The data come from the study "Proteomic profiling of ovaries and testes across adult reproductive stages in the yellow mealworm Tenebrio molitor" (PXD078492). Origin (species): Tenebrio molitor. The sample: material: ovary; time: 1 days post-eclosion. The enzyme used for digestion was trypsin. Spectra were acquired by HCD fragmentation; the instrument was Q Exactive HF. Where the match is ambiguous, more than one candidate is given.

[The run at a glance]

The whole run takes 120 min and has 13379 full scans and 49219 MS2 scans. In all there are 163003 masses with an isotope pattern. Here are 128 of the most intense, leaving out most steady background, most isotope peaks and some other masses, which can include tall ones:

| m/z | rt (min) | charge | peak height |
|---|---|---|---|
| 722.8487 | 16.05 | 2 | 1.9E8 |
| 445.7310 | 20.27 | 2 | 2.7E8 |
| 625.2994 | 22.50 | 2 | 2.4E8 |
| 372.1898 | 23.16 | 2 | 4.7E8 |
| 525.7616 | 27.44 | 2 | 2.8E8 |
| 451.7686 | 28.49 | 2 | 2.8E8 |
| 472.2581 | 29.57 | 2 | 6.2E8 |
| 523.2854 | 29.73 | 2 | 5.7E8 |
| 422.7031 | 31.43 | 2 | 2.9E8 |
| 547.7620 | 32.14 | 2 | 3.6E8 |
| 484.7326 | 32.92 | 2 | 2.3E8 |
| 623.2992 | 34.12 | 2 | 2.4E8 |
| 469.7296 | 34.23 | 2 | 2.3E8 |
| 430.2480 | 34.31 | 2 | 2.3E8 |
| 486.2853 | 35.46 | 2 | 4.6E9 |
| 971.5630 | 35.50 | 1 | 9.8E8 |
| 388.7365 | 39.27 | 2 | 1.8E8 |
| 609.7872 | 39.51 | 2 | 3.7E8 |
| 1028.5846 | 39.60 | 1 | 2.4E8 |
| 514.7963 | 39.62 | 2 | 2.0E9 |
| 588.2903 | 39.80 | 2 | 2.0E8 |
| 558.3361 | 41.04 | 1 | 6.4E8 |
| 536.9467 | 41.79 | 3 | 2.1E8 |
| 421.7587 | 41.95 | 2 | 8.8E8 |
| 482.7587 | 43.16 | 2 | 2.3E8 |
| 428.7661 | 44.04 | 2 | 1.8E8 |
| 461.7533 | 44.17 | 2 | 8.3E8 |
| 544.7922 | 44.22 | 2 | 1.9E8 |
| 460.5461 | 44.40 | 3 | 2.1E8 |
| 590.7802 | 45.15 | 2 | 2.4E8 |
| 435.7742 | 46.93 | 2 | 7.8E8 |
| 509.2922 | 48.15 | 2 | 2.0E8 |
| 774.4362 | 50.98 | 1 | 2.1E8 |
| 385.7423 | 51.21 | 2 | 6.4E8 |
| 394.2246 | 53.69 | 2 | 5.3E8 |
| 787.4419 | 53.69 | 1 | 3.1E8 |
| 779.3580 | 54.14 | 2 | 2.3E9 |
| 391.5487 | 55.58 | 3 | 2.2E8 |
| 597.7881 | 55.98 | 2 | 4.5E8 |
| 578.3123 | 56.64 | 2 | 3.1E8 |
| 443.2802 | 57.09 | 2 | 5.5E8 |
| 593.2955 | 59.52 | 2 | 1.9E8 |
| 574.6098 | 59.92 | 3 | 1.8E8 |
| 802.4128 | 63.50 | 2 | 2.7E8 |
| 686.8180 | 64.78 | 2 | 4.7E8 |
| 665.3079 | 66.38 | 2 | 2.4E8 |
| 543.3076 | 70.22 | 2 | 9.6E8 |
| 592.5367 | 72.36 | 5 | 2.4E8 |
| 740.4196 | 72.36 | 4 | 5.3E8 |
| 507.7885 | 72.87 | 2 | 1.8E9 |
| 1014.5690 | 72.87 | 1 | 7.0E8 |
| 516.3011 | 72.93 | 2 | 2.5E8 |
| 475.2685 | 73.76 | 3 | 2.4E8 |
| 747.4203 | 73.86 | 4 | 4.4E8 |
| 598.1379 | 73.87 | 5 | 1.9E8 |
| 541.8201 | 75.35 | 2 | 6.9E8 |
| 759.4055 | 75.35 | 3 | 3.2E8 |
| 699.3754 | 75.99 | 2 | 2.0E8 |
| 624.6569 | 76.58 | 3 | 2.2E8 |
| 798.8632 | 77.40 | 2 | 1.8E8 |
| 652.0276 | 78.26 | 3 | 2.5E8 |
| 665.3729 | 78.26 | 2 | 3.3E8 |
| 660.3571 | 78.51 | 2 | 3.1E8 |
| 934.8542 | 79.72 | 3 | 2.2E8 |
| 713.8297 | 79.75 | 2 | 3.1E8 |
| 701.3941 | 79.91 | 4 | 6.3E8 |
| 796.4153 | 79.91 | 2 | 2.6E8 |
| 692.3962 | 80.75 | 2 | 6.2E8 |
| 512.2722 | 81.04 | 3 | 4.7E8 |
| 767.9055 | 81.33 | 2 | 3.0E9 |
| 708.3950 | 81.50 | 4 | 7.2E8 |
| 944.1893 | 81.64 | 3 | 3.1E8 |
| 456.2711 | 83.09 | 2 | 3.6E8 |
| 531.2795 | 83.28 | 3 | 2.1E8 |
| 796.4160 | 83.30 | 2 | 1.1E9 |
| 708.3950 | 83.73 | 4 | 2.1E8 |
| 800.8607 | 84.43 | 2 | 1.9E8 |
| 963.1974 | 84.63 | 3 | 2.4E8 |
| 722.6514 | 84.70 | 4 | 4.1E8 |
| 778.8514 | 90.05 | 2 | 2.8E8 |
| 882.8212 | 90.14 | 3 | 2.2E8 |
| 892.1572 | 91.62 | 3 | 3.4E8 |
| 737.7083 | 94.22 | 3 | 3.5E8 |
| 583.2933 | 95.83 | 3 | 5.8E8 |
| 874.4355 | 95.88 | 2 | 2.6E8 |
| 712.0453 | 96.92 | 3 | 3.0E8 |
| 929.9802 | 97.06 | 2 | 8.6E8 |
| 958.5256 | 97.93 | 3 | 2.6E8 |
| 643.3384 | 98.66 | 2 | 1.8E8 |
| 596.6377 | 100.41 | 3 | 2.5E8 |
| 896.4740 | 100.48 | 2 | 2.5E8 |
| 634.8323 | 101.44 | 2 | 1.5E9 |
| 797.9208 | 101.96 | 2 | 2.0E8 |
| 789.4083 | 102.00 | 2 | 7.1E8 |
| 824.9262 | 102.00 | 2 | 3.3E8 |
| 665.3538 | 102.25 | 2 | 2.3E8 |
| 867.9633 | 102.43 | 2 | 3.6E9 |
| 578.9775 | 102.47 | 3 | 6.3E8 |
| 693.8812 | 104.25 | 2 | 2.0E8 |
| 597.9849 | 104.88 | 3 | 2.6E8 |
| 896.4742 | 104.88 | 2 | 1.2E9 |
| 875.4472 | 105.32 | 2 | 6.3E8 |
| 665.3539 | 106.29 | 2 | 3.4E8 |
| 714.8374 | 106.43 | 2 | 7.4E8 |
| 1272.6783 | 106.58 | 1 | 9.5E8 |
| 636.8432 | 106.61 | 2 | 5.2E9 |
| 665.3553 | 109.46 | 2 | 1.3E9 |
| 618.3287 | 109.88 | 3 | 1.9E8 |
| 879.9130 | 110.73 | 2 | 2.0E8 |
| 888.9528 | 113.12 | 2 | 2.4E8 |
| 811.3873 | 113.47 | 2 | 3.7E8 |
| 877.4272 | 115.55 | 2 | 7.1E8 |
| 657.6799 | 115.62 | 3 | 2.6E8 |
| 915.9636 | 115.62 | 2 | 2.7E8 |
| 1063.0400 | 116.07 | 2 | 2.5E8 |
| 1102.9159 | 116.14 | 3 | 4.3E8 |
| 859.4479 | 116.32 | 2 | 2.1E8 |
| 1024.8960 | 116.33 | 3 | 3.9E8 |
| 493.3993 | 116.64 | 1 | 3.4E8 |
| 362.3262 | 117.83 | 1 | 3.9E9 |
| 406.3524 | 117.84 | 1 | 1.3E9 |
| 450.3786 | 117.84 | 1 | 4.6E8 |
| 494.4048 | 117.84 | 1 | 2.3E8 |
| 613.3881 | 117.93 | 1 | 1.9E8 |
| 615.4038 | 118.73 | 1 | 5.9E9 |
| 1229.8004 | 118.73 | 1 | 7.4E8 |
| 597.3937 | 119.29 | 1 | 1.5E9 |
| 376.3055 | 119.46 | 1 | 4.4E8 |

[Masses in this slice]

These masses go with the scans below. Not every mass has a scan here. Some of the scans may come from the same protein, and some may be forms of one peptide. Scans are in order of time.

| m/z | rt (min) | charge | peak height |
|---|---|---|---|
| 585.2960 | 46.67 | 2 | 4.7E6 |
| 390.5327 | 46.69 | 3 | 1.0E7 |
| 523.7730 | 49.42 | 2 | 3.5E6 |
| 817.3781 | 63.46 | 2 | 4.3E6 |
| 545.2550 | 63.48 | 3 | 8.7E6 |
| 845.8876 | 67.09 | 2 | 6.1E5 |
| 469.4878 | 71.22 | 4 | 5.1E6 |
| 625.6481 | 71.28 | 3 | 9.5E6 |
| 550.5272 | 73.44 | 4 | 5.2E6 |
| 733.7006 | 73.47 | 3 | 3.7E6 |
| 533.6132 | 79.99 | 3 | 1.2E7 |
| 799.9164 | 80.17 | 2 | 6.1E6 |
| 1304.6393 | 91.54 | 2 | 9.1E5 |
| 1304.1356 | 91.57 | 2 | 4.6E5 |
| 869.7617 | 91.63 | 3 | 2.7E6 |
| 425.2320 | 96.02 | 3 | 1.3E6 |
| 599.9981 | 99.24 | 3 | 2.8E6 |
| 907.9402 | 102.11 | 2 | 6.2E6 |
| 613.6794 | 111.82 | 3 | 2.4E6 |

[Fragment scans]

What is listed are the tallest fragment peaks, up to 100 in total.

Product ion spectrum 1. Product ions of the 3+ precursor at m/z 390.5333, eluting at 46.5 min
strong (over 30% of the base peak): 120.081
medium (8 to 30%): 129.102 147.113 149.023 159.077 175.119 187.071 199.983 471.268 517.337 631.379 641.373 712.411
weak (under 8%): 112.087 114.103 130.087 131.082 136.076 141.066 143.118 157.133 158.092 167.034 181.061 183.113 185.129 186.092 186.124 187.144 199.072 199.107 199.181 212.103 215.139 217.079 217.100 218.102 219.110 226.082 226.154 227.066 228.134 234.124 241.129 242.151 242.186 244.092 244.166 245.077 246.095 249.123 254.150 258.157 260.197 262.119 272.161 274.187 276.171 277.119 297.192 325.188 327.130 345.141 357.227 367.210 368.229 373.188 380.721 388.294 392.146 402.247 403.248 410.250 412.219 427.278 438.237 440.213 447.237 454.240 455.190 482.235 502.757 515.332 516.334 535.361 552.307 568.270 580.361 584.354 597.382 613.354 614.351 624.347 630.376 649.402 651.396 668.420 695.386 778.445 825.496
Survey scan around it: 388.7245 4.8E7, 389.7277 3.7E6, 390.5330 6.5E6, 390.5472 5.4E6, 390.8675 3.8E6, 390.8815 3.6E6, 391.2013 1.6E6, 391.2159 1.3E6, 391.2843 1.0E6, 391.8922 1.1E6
Fragment annotation:
120.081	imm. F
129.102	y1-H2O
147.113	y1
260.197	y2
130.087	y1-NH3
249.123	a2
535.361	y4
649.402	y5
380.721	y6-H2O 2+
388.294	y3
502.757	y8-H2O 2+
447.237	y7 2+
242.186	y2-H2O
277.119	b2
392.146	b3
778.445	y6
438.237	y7-H2O 2+
Assignment: FEDENFKLK
Conf.: almost certain
From: Peptidyl-prolyl cis-trans isomerase (GEV33_011088, A0A8J6HC67)

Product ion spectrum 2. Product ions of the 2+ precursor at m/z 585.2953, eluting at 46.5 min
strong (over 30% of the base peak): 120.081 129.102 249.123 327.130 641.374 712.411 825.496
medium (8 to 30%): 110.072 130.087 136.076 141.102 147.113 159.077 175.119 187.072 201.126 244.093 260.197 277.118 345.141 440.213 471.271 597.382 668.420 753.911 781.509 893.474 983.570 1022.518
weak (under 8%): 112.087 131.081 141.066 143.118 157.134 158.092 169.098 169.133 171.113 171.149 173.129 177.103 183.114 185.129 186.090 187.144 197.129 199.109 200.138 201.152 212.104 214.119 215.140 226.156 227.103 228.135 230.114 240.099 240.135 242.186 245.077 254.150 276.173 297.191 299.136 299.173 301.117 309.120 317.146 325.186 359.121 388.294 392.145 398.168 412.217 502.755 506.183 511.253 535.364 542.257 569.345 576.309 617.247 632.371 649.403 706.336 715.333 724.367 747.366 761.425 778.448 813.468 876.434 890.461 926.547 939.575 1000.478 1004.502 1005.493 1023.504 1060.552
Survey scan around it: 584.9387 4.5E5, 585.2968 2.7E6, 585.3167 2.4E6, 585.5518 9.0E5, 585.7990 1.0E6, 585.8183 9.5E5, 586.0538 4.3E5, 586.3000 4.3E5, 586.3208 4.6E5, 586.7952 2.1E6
Same neutral mass as scan 1, in a different charge state and at about the same time. The peaks in common include that scan's b2, b3, y1, y2, y3, y4, y5 and y6.
Fragment annotation:
120.081	imm. F
249.123	a2
129.102	y1-H2O
893.474	y7
147.113	y1
277.118	b2
1022.518	y8
130.087	y1-NH3
260.197	y2
359.121	internal DEN
778.448	y6
632.371	y5-NH3
388.294	y3
649.403	y5
502.755	y8-H2O 2+
761.425	y6-NH3
535.364	y4
392.145	b3
1005.493	y8-NH3
1004.502	y8-H2O
242.186	y2-H2O
Assignment: FEDENFKLK
Conf.: almost certain
From: Peptidyl-prolyl cis-trans isomerase (GEV33_011088, A0A8J6HC67)

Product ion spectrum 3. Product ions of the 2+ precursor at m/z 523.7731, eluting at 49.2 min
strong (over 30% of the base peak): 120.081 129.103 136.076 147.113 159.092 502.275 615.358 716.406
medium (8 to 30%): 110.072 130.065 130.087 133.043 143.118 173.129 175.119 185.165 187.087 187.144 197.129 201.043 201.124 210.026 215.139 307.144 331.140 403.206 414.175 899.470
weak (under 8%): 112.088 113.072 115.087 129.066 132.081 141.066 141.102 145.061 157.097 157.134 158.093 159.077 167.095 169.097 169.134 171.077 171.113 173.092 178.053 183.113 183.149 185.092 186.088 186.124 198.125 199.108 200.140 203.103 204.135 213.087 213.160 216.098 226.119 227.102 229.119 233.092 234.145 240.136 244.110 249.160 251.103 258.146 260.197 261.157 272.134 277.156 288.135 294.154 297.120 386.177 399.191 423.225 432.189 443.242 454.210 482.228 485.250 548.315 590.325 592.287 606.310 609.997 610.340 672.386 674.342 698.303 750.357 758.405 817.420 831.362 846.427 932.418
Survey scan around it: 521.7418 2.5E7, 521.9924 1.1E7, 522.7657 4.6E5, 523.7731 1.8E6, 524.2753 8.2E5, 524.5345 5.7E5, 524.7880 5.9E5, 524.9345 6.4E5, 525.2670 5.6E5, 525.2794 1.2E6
Fragment annotation:
159.092	imm. W
716.406	y6
502.275	y4
615.358	y5
175.119	y1
403.206	y3
414.175	b4-H2O
331.140	b3
432.189	b4
145.061	b2
158.093	y1-NH3
386.177	y3-NH3
272.134	y2-NH3
485.250	y4-NH3
112.088	imm. R-NH3
Assignment: SGWTIVNNR
Conf.: highly likely
From: Probable methylcrotonoyl-CoA carboxylase beta chain, mitochondrial (GEV33_008766, A0A8J6LAB0)

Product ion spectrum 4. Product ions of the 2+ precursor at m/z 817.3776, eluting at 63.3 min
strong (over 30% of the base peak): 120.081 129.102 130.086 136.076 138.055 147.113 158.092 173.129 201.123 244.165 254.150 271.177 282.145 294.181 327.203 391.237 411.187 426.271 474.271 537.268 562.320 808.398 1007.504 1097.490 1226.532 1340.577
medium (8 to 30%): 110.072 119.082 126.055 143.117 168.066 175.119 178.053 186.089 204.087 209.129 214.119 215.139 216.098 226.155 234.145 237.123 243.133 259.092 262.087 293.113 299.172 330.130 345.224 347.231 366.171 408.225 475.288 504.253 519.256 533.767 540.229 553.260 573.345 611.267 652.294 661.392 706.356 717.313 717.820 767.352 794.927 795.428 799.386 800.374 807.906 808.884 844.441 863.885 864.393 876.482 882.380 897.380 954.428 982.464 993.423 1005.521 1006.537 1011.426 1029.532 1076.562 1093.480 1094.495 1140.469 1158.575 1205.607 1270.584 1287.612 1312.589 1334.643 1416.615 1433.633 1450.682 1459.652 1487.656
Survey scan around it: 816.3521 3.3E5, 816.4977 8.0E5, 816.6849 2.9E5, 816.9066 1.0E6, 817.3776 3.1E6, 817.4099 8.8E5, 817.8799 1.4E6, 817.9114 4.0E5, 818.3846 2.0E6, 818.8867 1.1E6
Fragment annotation:
173.129	a2
129.102	y1-H2O
120.081	imm. F
147.113	y1
1340.577	b11
1097.490	b9
136.076	imm. Y
294.181	y2
130.086	y1-NH3
1226.532	b10
201.123	b2
537.268	y4
1459.652	a12
408.225	y3
1433.633	y11
1487.656	b12
982.464	b8
1312.589	a11
1416.615	y11-NH3
706.356	b6
519.256	y4-H2O
652.294	y5
Assignment: SIYGERFEDENFK
Conf.: almost certain
From: Peptidyl-prolyl cis-trans isomerase (GEV33_011088, A0A8J6HC67)

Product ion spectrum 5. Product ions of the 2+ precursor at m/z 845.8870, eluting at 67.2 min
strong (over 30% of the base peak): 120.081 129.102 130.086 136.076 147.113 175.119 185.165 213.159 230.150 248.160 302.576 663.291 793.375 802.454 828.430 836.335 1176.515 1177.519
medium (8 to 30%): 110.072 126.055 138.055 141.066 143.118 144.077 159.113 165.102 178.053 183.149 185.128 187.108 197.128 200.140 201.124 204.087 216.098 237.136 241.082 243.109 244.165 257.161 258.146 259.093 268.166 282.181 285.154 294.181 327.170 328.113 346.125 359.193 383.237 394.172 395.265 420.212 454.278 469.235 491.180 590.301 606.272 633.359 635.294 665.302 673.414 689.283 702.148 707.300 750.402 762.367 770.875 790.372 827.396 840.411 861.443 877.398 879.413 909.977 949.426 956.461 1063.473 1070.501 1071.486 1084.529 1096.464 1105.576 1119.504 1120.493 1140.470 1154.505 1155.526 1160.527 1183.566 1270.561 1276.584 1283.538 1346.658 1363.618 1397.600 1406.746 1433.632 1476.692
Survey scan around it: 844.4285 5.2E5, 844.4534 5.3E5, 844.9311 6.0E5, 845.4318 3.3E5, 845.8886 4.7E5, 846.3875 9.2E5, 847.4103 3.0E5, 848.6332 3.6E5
Fragment annotation:
129.102	y1-H2O
230.150	a2
120.081	imm. F
136.076	imm. Y
147.113	y1
130.086	y1-NH3
258.146	b2
1154.505	b9
294.181	y2
1397.600	b11
1433.632	y11
1270.561	y10
1283.538	b10
Assignment: (+57.02)-SIYGERFEDENFK
Conf.: about even
From: Peptidyl-prolyl cis-trans isomerase (GEV33_011088, A0A8J6HC67), if the peptide is right

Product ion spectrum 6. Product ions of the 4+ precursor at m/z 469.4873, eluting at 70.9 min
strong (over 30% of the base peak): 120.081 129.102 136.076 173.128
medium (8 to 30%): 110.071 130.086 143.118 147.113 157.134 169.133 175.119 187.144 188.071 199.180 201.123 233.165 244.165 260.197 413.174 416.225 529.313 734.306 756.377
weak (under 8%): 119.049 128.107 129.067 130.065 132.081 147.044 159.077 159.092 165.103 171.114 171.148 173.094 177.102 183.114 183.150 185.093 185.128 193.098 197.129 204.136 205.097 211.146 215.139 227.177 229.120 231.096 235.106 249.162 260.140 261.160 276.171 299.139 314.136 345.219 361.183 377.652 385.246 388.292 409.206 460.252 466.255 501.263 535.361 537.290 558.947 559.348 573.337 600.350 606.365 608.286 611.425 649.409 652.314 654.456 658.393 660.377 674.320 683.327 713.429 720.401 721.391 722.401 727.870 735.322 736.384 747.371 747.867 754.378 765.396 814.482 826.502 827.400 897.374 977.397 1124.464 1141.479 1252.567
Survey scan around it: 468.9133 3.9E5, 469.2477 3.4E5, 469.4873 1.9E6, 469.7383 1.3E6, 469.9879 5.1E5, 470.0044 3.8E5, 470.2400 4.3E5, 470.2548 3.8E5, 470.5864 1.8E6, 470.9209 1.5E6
Relative to scan 4, the neutral mass is about 241.18 Da heavier. The peaks in common include that scan's b2 and y1. Shifted by that mass: scan 4's y2 to 535.361 (y4 here), y3 to 649.409 (y5 here).
Fragment annotation:
136.076	imm. Y
173.128	a2
120.081	imm. F
129.102	y1-H2O
756.377	y12 2+
147.113	y1
201.123	b2
130.086	y1-NH3
260.197	y2
747.867	y12-NH3 2+
747.371	y12-H2O 2+
388.292	y3
276.171	internal FK
649.409	y5
535.361	y4
183.114	b2-H2O
558.947	y13 3+
727.870	y11 2+
735.322	b12-H2O 2+
Assignment: SIYGERFEDENFKLK
Conf.: almost certain
From: Peptidyl-prolyl cis-trans isomerase (GEV33_011088, A0A8J6HC67)

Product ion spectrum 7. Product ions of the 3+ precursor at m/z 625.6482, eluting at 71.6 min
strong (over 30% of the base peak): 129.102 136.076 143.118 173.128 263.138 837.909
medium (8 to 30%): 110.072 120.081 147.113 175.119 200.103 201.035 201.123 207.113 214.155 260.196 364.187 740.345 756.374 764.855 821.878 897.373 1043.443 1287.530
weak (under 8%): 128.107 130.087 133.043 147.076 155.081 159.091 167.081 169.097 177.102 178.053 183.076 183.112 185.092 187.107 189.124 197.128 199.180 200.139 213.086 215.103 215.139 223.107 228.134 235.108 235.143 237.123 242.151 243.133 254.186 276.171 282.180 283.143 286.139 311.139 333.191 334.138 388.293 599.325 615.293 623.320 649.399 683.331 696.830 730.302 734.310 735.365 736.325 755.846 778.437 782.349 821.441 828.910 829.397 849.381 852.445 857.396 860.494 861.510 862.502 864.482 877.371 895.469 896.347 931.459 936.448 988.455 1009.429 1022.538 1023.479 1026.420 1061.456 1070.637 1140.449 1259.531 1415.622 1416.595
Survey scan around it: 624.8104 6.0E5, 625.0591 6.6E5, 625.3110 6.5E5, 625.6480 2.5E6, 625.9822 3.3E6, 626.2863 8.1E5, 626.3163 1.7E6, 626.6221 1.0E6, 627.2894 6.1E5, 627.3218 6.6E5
Same neutral mass as scan 6, in a different charge state. The peaks in common include that scan's b2, y1, y2, y3, y5 and y12 2+.
Fragment annotation:
173.128	a2
136.076	imm. Y
129.102	y1-H2O
837.909	y13 2+
120.081	imm. F
201.123	b2
756.374	y12 2+
147.113	y1
364.187	b3
260.196	y2
130.087	y1-NH3
829.397	y13-NH3 2+
828.910	y13-H2O 2+
183.112	b2-H2O
388.293	y3
649.399	y5
Assignment: SIYGERFEDENFKLK
Conf.: highly likely
From: Peptidyl-prolyl cis-trans isomerase (GEV33_011088, A0A8J6HC67)

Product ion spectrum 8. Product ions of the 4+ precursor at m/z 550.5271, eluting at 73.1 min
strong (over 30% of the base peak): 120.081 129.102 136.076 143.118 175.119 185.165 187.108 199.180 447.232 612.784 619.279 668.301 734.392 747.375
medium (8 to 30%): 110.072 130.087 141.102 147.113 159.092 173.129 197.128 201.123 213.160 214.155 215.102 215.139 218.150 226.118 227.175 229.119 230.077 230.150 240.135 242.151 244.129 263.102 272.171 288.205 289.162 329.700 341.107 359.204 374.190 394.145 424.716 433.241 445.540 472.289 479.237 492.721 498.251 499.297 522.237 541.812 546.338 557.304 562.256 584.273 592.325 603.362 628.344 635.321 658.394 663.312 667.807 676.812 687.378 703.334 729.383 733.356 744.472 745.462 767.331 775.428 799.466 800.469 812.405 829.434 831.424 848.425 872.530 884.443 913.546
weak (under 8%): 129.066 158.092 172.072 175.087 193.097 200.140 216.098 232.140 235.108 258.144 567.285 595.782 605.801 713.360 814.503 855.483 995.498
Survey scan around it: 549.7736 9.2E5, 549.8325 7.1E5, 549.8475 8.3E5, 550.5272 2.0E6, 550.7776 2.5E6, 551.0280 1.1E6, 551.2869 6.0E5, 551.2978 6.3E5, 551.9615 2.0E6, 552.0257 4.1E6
Fragment annotation:
120.081	imm. F
619.279	y7
612.784	y13 2+
668.301	y14-NH3 2+
447.232	y5
185.165	a2
734.392	b6
175.119	y1
747.375	y8
848.425	y9
522.237	internal KDFM
667.807	y14-H2O 2+
498.251	y10 2+
584.273	y12 2+
676.812	y14 2+
374.190	y8 2+
424.716	y9 2+
394.145	internal DFM
562.256	y6
289.162	y3
213.160	b2
733.356	y15 2+
230.077	internal GGD
216.098	internal GTG
232.140	y2
995.498	y10
158.092	y1-NH3
Assignment: VIKDFMIQGGDFTKGDGTGGR
Conf.: almost certain
From: Peptidyl-prolyl cis-trans isomerase (GEV33_011088, A0A8J6HC67)

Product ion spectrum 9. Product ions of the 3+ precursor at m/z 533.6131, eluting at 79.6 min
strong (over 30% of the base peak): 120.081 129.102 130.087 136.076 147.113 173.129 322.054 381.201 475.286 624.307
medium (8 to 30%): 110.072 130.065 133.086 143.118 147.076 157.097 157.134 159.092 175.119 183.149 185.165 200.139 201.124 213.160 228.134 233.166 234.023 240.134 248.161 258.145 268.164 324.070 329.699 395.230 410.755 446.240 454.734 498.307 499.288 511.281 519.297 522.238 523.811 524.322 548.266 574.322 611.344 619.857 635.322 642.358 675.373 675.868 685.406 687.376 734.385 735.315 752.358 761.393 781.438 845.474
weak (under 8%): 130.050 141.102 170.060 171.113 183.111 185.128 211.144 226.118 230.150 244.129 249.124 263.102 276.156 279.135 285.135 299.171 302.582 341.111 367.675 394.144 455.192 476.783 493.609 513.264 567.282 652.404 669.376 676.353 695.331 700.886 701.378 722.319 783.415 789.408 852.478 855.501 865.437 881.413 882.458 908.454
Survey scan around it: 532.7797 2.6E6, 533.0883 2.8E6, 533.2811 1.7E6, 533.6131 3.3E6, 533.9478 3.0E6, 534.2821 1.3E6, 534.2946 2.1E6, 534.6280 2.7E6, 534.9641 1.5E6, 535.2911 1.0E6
Against scan 8, the neutral mass is about 600.26 Da lighter. The peaks in common include scan 8's b2 and b6. Shifted by that mass: scan 8's y8 to 147.113 (y1 here), y9 to 248.161 (y2 here), y10 to 395.230 (y3 here).
Fragment annotation:
129.102	y1-H2O
120.081	imm. F
147.113	y1
624.307	y6
130.087	y1-NH3
248.161	y2
185.165	a2
734.385	b6
522.238	internal KDFM
752.358	y7
395.230	y3
213.160	b2
567.282	y5
230.150	y2-H2O
367.675	y7-H2O 2+
865.437	y8
676.353	b12 2+
394.144	internal DFM
299.171	internal IQG
Assignment: VIKDFMIQGGDFTK
Conf.: almost certain
From: Peptidyl-prolyl cis-trans isomerase (GEV33_011088, A0A8J6HC67)

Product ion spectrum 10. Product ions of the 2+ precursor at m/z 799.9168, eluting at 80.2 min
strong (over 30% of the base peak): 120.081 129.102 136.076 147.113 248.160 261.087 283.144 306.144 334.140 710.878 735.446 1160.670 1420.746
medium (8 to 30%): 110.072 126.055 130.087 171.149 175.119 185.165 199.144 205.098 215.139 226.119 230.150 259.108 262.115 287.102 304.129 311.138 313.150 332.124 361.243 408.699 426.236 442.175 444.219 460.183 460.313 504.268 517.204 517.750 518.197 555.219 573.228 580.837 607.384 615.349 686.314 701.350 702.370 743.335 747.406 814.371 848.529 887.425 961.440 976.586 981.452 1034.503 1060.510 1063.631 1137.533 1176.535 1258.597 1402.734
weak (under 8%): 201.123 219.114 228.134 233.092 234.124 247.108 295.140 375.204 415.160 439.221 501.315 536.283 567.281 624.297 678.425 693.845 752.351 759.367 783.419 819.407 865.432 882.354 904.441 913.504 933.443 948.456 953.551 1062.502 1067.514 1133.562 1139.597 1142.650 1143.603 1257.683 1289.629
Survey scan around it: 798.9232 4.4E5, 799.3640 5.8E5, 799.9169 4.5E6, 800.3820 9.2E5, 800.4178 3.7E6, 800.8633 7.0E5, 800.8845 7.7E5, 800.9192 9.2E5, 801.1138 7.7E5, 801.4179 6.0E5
Same neutral mass as scan 9, in a different charge state. Recurring here: that scan's y1, y2, y5, y6, y7 and y8.
Fragment annotation:
129.102	y1-H2O
120.081	imm. F
248.160	y2
147.113	y1
130.087	y1-NH3
185.165	a2
230.150	y2-H2O
1258.597	y11
624.297	y6
693.845	y12 2+
536.283	b10-H2O 2+
567.281	y5
752.351	y7
865.432	y8
Assignment: VIKDFMIQGGDFTK
Conf.: highly likely
From: Peptidyl-prolyl cis-trans isomerase (GEV33_011088, A0A8J6HC67)
Probable co-eluting peptide: YFLNNEESVDLEK, 2+, precursor 800.38. Ions: b2 311.138, y4 504.268, y7 819.407, y8 948.456, y10 1176.535, y11 1289.629

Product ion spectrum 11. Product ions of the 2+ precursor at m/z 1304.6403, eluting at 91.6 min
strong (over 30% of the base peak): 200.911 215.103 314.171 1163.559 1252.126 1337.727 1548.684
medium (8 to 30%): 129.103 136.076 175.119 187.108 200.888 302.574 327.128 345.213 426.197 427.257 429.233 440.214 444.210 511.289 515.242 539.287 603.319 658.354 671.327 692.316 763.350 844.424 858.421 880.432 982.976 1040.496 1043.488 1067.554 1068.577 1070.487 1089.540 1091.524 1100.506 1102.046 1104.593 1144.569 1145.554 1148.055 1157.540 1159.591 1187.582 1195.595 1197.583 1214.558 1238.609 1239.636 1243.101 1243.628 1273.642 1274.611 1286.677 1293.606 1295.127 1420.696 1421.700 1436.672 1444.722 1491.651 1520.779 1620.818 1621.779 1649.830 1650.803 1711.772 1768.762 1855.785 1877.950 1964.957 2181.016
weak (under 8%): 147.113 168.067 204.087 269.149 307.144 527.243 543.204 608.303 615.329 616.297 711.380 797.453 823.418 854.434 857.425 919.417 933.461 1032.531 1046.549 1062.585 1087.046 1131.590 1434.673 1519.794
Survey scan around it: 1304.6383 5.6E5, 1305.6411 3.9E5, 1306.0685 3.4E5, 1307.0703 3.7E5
Fragment annotation:
314.171	b3
215.103	b2
1163.559	y11
692.316	y6
763.350	y7
1444.722	b14
1964.957	y19
982.976	y19 2+
187.108	a2
1421.700	y13 isotope
427.257	b4
2181.016	y21
858.421	b9
1295.127	precursor-H2O 2+
1420.696	y13
1877.950	y18
1274.611	y12-H2O
1187.582	b12
1070.487	b11-H2O
429.233	internal VITD
1620.818	y15
1040.496	y20 2+
1159.591	a12
444.210	internal AKED
1145.554	y11-H2O
1144.569	b22 2+
1087.046	b21 2+
1519.794	y14
Assignment: DVVITDSGAETVKEPFGVAKEDATE picked at isotope +1
Conf.: almost certain
From: Peptidyl-prolyl cis-trans isomerase (GEV33_011088, A0A8J6HC67)

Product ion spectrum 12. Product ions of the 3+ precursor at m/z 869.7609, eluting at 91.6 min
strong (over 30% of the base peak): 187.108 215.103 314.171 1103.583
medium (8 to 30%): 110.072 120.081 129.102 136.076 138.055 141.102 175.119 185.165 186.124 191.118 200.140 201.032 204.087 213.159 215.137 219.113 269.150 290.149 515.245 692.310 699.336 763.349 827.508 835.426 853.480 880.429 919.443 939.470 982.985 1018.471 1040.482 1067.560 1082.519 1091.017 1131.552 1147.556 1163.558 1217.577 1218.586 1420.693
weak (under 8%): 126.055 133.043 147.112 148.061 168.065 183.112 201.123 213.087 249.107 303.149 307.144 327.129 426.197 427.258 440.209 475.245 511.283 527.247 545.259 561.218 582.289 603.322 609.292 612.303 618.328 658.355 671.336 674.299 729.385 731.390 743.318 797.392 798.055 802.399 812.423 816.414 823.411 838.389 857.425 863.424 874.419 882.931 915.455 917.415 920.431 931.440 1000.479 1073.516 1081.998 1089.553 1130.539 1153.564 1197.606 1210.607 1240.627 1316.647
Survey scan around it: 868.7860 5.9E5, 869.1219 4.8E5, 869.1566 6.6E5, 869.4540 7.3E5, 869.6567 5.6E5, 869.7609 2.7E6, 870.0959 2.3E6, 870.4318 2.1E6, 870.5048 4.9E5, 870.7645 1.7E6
Fragment annotation:
215.103	b2
187.108	a2
314.171	b3
120.081	imm. F
1163.558	y11
1091.017	y21 2+
982.985	y19 2+
1147.556	y22 2+
185.165	internal VI-CO
763.349	y7
919.443	y9
1420.693	y13
213.159	internal VI
692.310	y6
215.137	internal IT
1040.482	y20 2+
939.470	y18 2+
200.140	internal AK
1082.519	y21-NH3 2+
148.061	y1
427.258	b4
183.112	internal TV-H2O
249.107	y2
802.399	y15-NH3 2+
1081.998	y21-H2O 2+
674.299	y6-H2O
201.123	internal TV
582.289	y11 2+
Assignment: DVVITDSGAETVKEPFGVAKEDATE
Conf.: almost certain
From: Peptidyl-prolyl cis-trans isomerase (GEV33_011088, A0A8J6HC67)

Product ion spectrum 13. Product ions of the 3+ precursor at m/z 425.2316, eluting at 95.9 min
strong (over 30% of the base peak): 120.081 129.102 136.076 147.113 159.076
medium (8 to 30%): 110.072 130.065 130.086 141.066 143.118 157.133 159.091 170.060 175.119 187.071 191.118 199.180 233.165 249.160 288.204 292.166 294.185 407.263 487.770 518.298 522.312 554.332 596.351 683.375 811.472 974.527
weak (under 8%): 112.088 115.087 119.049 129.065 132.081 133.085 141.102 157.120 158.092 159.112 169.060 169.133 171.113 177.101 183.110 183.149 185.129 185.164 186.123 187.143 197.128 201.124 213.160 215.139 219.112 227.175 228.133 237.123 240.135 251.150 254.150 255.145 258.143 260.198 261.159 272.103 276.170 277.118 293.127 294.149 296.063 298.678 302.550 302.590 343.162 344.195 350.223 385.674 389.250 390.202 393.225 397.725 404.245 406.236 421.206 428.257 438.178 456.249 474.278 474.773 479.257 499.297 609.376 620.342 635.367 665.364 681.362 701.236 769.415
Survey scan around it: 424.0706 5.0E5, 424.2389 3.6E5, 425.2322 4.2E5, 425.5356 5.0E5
Fragment annotation:
129.102	y1-H2O
120.081	imm. F
159.076	a2
136.076	imm. Y
147.113	y1
683.375	y5
294.185	y2
811.472	y6
187.071	b2
487.770	y7 2+
130.086	y1-NH3
157.133	internal AI-CO
292.166	internal YK
974.527	y7
518.298	internal KEFL
554.332	y4
407.263	y3
233.165	internal FL-CO
390.202	internal EFL
406.236	y6 2+
665.364	y5-H2O
261.159	internal FL
277.118	internal EF
421.206	internal YKE
479.257	y7-NH3 2+
258.143	internal KE
240.135	internal KE-H2O
397.725	y6-NH3 2+
169.060	b2-H2O
276.170	y2-H2O
185.129	internal AI
Assignment: DAIYKEFLFK
Conf.: almost certain
From: Probable methylcrotonoyl-CoA carboxylase beta chain, mitochondrial (GEV33_008766, A0A8J6LAB0)

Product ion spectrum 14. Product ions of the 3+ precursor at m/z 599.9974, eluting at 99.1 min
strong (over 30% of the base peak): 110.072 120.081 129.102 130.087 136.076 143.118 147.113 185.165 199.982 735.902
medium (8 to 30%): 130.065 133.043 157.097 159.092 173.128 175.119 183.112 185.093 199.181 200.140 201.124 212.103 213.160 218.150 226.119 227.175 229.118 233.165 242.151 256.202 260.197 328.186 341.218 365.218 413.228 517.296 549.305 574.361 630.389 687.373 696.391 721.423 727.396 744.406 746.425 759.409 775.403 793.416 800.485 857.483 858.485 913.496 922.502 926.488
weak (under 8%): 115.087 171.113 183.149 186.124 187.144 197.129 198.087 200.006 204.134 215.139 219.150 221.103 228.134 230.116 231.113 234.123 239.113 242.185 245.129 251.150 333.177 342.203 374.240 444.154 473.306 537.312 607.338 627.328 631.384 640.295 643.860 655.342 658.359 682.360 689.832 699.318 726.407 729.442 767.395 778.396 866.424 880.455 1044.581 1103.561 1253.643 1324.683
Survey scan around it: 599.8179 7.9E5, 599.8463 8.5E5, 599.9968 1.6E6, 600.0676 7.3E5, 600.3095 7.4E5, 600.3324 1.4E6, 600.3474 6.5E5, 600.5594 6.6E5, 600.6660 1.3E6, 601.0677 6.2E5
Fragment annotation:
129.102	y1-H2O
185.165	a2
120.081	imm. F
735.902	y13 2+
147.113	y1
130.087	y1-NH3
213.160	b2
218.150	y2
793.416	y14 2+
201.124	y2-NH3
549.305	y5
687.373	y12 2+
200.140	y2-H2O
775.403	y7
183.112	y3 2+
365.218	y3
328.186	b3
913.496	y8-H2O
643.860	y11 2+
1044.581	y9
Assignment: VIDPSELLRPEPSFAK
Conf.: almost certain
From: Inositol oxygenase (GEV33_011723, A0A8J6HAG6)

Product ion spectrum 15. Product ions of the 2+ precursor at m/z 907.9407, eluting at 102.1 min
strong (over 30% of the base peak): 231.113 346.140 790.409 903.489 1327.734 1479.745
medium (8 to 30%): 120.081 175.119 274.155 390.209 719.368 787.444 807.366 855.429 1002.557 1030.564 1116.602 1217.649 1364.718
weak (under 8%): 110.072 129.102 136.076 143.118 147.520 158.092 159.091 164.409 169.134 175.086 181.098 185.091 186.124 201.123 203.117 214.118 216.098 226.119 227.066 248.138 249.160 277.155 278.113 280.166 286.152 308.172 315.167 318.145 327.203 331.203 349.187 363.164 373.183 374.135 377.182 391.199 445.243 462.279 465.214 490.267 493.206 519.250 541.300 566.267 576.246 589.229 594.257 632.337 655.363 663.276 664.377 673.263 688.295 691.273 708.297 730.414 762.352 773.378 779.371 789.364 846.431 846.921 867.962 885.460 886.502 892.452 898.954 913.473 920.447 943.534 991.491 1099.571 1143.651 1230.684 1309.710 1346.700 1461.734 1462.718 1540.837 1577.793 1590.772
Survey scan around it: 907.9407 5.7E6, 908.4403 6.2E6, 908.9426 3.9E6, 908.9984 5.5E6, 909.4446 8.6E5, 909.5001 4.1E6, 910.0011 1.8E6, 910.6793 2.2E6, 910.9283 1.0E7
Fragment annotation: nothing assigned
Assignment: not identified

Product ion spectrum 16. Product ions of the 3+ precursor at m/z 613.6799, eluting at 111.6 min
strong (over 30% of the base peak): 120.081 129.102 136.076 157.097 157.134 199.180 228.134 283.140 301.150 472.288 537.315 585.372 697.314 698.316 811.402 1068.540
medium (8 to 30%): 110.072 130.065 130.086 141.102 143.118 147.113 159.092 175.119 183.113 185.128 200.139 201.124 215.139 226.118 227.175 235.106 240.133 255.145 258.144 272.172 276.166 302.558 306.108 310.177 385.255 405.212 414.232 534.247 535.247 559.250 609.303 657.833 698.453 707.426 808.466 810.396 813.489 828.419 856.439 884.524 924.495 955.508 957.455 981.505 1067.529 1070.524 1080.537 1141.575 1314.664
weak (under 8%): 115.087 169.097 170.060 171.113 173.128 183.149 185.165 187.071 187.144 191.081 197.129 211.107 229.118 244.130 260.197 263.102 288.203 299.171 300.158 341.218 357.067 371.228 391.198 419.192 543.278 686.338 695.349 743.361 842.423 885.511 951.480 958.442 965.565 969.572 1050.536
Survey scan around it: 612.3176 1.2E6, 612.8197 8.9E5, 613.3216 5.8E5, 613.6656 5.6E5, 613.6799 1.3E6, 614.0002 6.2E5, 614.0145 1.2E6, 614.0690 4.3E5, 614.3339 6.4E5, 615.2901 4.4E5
Fragment annotation:
472.288	y4
585.372	y5
157.134	a2
228.134	y4-NH3 2+
175.119	y1
272.172	y2
856.439	b8
813.489	y7
185.128	b2
884.524	y8
1141.575	b11
698.453	y6
255.145	y2-NH3
955.508	b9
385.255	y3
743.361	b7
341.218	y6-NH3 2+
300.158	internal EGL
965.565	y9-H2O
686.338	b6
Assignment: ALEDKEGLVADLLSIPR
Conf.: almost certain
From: Rho guanine nucleotide exchange factor 11 (GEV33_007016, A0A8J6HJH0)

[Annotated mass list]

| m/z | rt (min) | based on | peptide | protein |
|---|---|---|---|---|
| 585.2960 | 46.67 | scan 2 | FEDENFKLK | Peptidyl-prolyl cis-trans isomerase (A0A8J6HC67) |
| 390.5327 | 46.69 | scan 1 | FEDENFKLK | Peptidyl-prolyl cis-trans isomerase (A0A8J6HC67) |
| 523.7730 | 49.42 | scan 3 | SGWTIVNNR | Probable methylcrotonoyl-CoA carboxylase beta chain, mitochondrial (A0A8J6LAB0) |
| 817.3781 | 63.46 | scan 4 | SIYGERFEDENFK | Peptidyl-prolyl cis-trans isomerase (A0A8J6HC67) |
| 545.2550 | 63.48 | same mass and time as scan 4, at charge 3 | SIYGERFEDENFK | Peptidyl-prolyl cis-trans isomerase (A0A8J6HC67) |
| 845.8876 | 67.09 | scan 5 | (+57.02)-SIYGERFEDENFK (only a guess) | Peptidyl-prolyl cis-trans isomerase (A0A8J6HC67), if the peptide is right |
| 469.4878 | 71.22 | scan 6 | SIYGERFEDENFKLK | Peptidyl-prolyl cis-trans isomerase (A0A8J6HC67) |
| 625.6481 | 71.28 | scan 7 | SIYGERFEDENFKLK | Peptidyl-prolyl cis-trans isomerase (A0A8J6HC67) |
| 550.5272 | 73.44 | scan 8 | VIKDFMIQGGDFTKGDGTGGR | Peptidyl-prolyl cis-trans isomerase (A0A8J6HC67) |
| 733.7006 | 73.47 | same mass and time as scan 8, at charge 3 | VIKDFMIQGGDFTKGDGTGGR | Peptidyl-prolyl cis-trans isomerase (A0A8J6HC67) |
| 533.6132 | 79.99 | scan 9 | VIKDFMIQGGDFTK | Peptidyl-prolyl cis-trans isomerase (A0A8J6HC67) |
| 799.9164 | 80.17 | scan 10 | VIKDFMIQGGDFTK | Peptidyl-prolyl cis-trans isomerase (A0A8J6HC67) |
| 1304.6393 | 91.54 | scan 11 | DVVITDSGAETVKEPFGVAKEDATE picked at isotope +1 | Peptidyl-prolyl cis-trans isomerase (A0A8J6HC67) |
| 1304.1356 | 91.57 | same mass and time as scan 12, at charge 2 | DVVITDSGAETVKEPFGVAKEDATE | Peptidyl-prolyl cis-trans isomerase (A0A8J6HC67) |
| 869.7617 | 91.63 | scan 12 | DVVITDSGAETVKEPFGVAKEDATE | Peptidyl-prolyl cis-trans isomerase (A0A8J6HC67) |
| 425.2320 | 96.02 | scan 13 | DAIYKEFLFK | Probable methylcrotonoyl-CoA carboxylase beta chain, mitochondrial (A0A8J6LAB0) |
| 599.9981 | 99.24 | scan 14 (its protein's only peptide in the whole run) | VIDPSELLRPEPSFAK | Inositol oxygenase (A0A8J6HAG6) (rests on one peptide) |
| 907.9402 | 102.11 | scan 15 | unknown | - |
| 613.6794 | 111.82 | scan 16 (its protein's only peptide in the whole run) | ALEDKEGLVADLLSIPR | Rho guanine nucleotide exchange factor 11 (A0A8J6HJH0) (rests on one peptide) |

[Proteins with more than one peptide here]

- Scans 1, 2, 4, 6, 7, 8, 9, 10, 11 and 12: 6 peptides of Peptidyl-prolyl cis-trans isomerase (GEV33_011088, A0A8J6HC67). These scans cover residues 85-120 and 185-209 of its 209 residues. Scan 5 may belong here too.
- Scans 3 and 13: 2 peptides of Probable methylcrotonoyl-CoA carboxylase beta chain, mitochondrial (GEV33_008766, A0A8J6LAB0). These scans cover residues 575-593 of its 656 residues.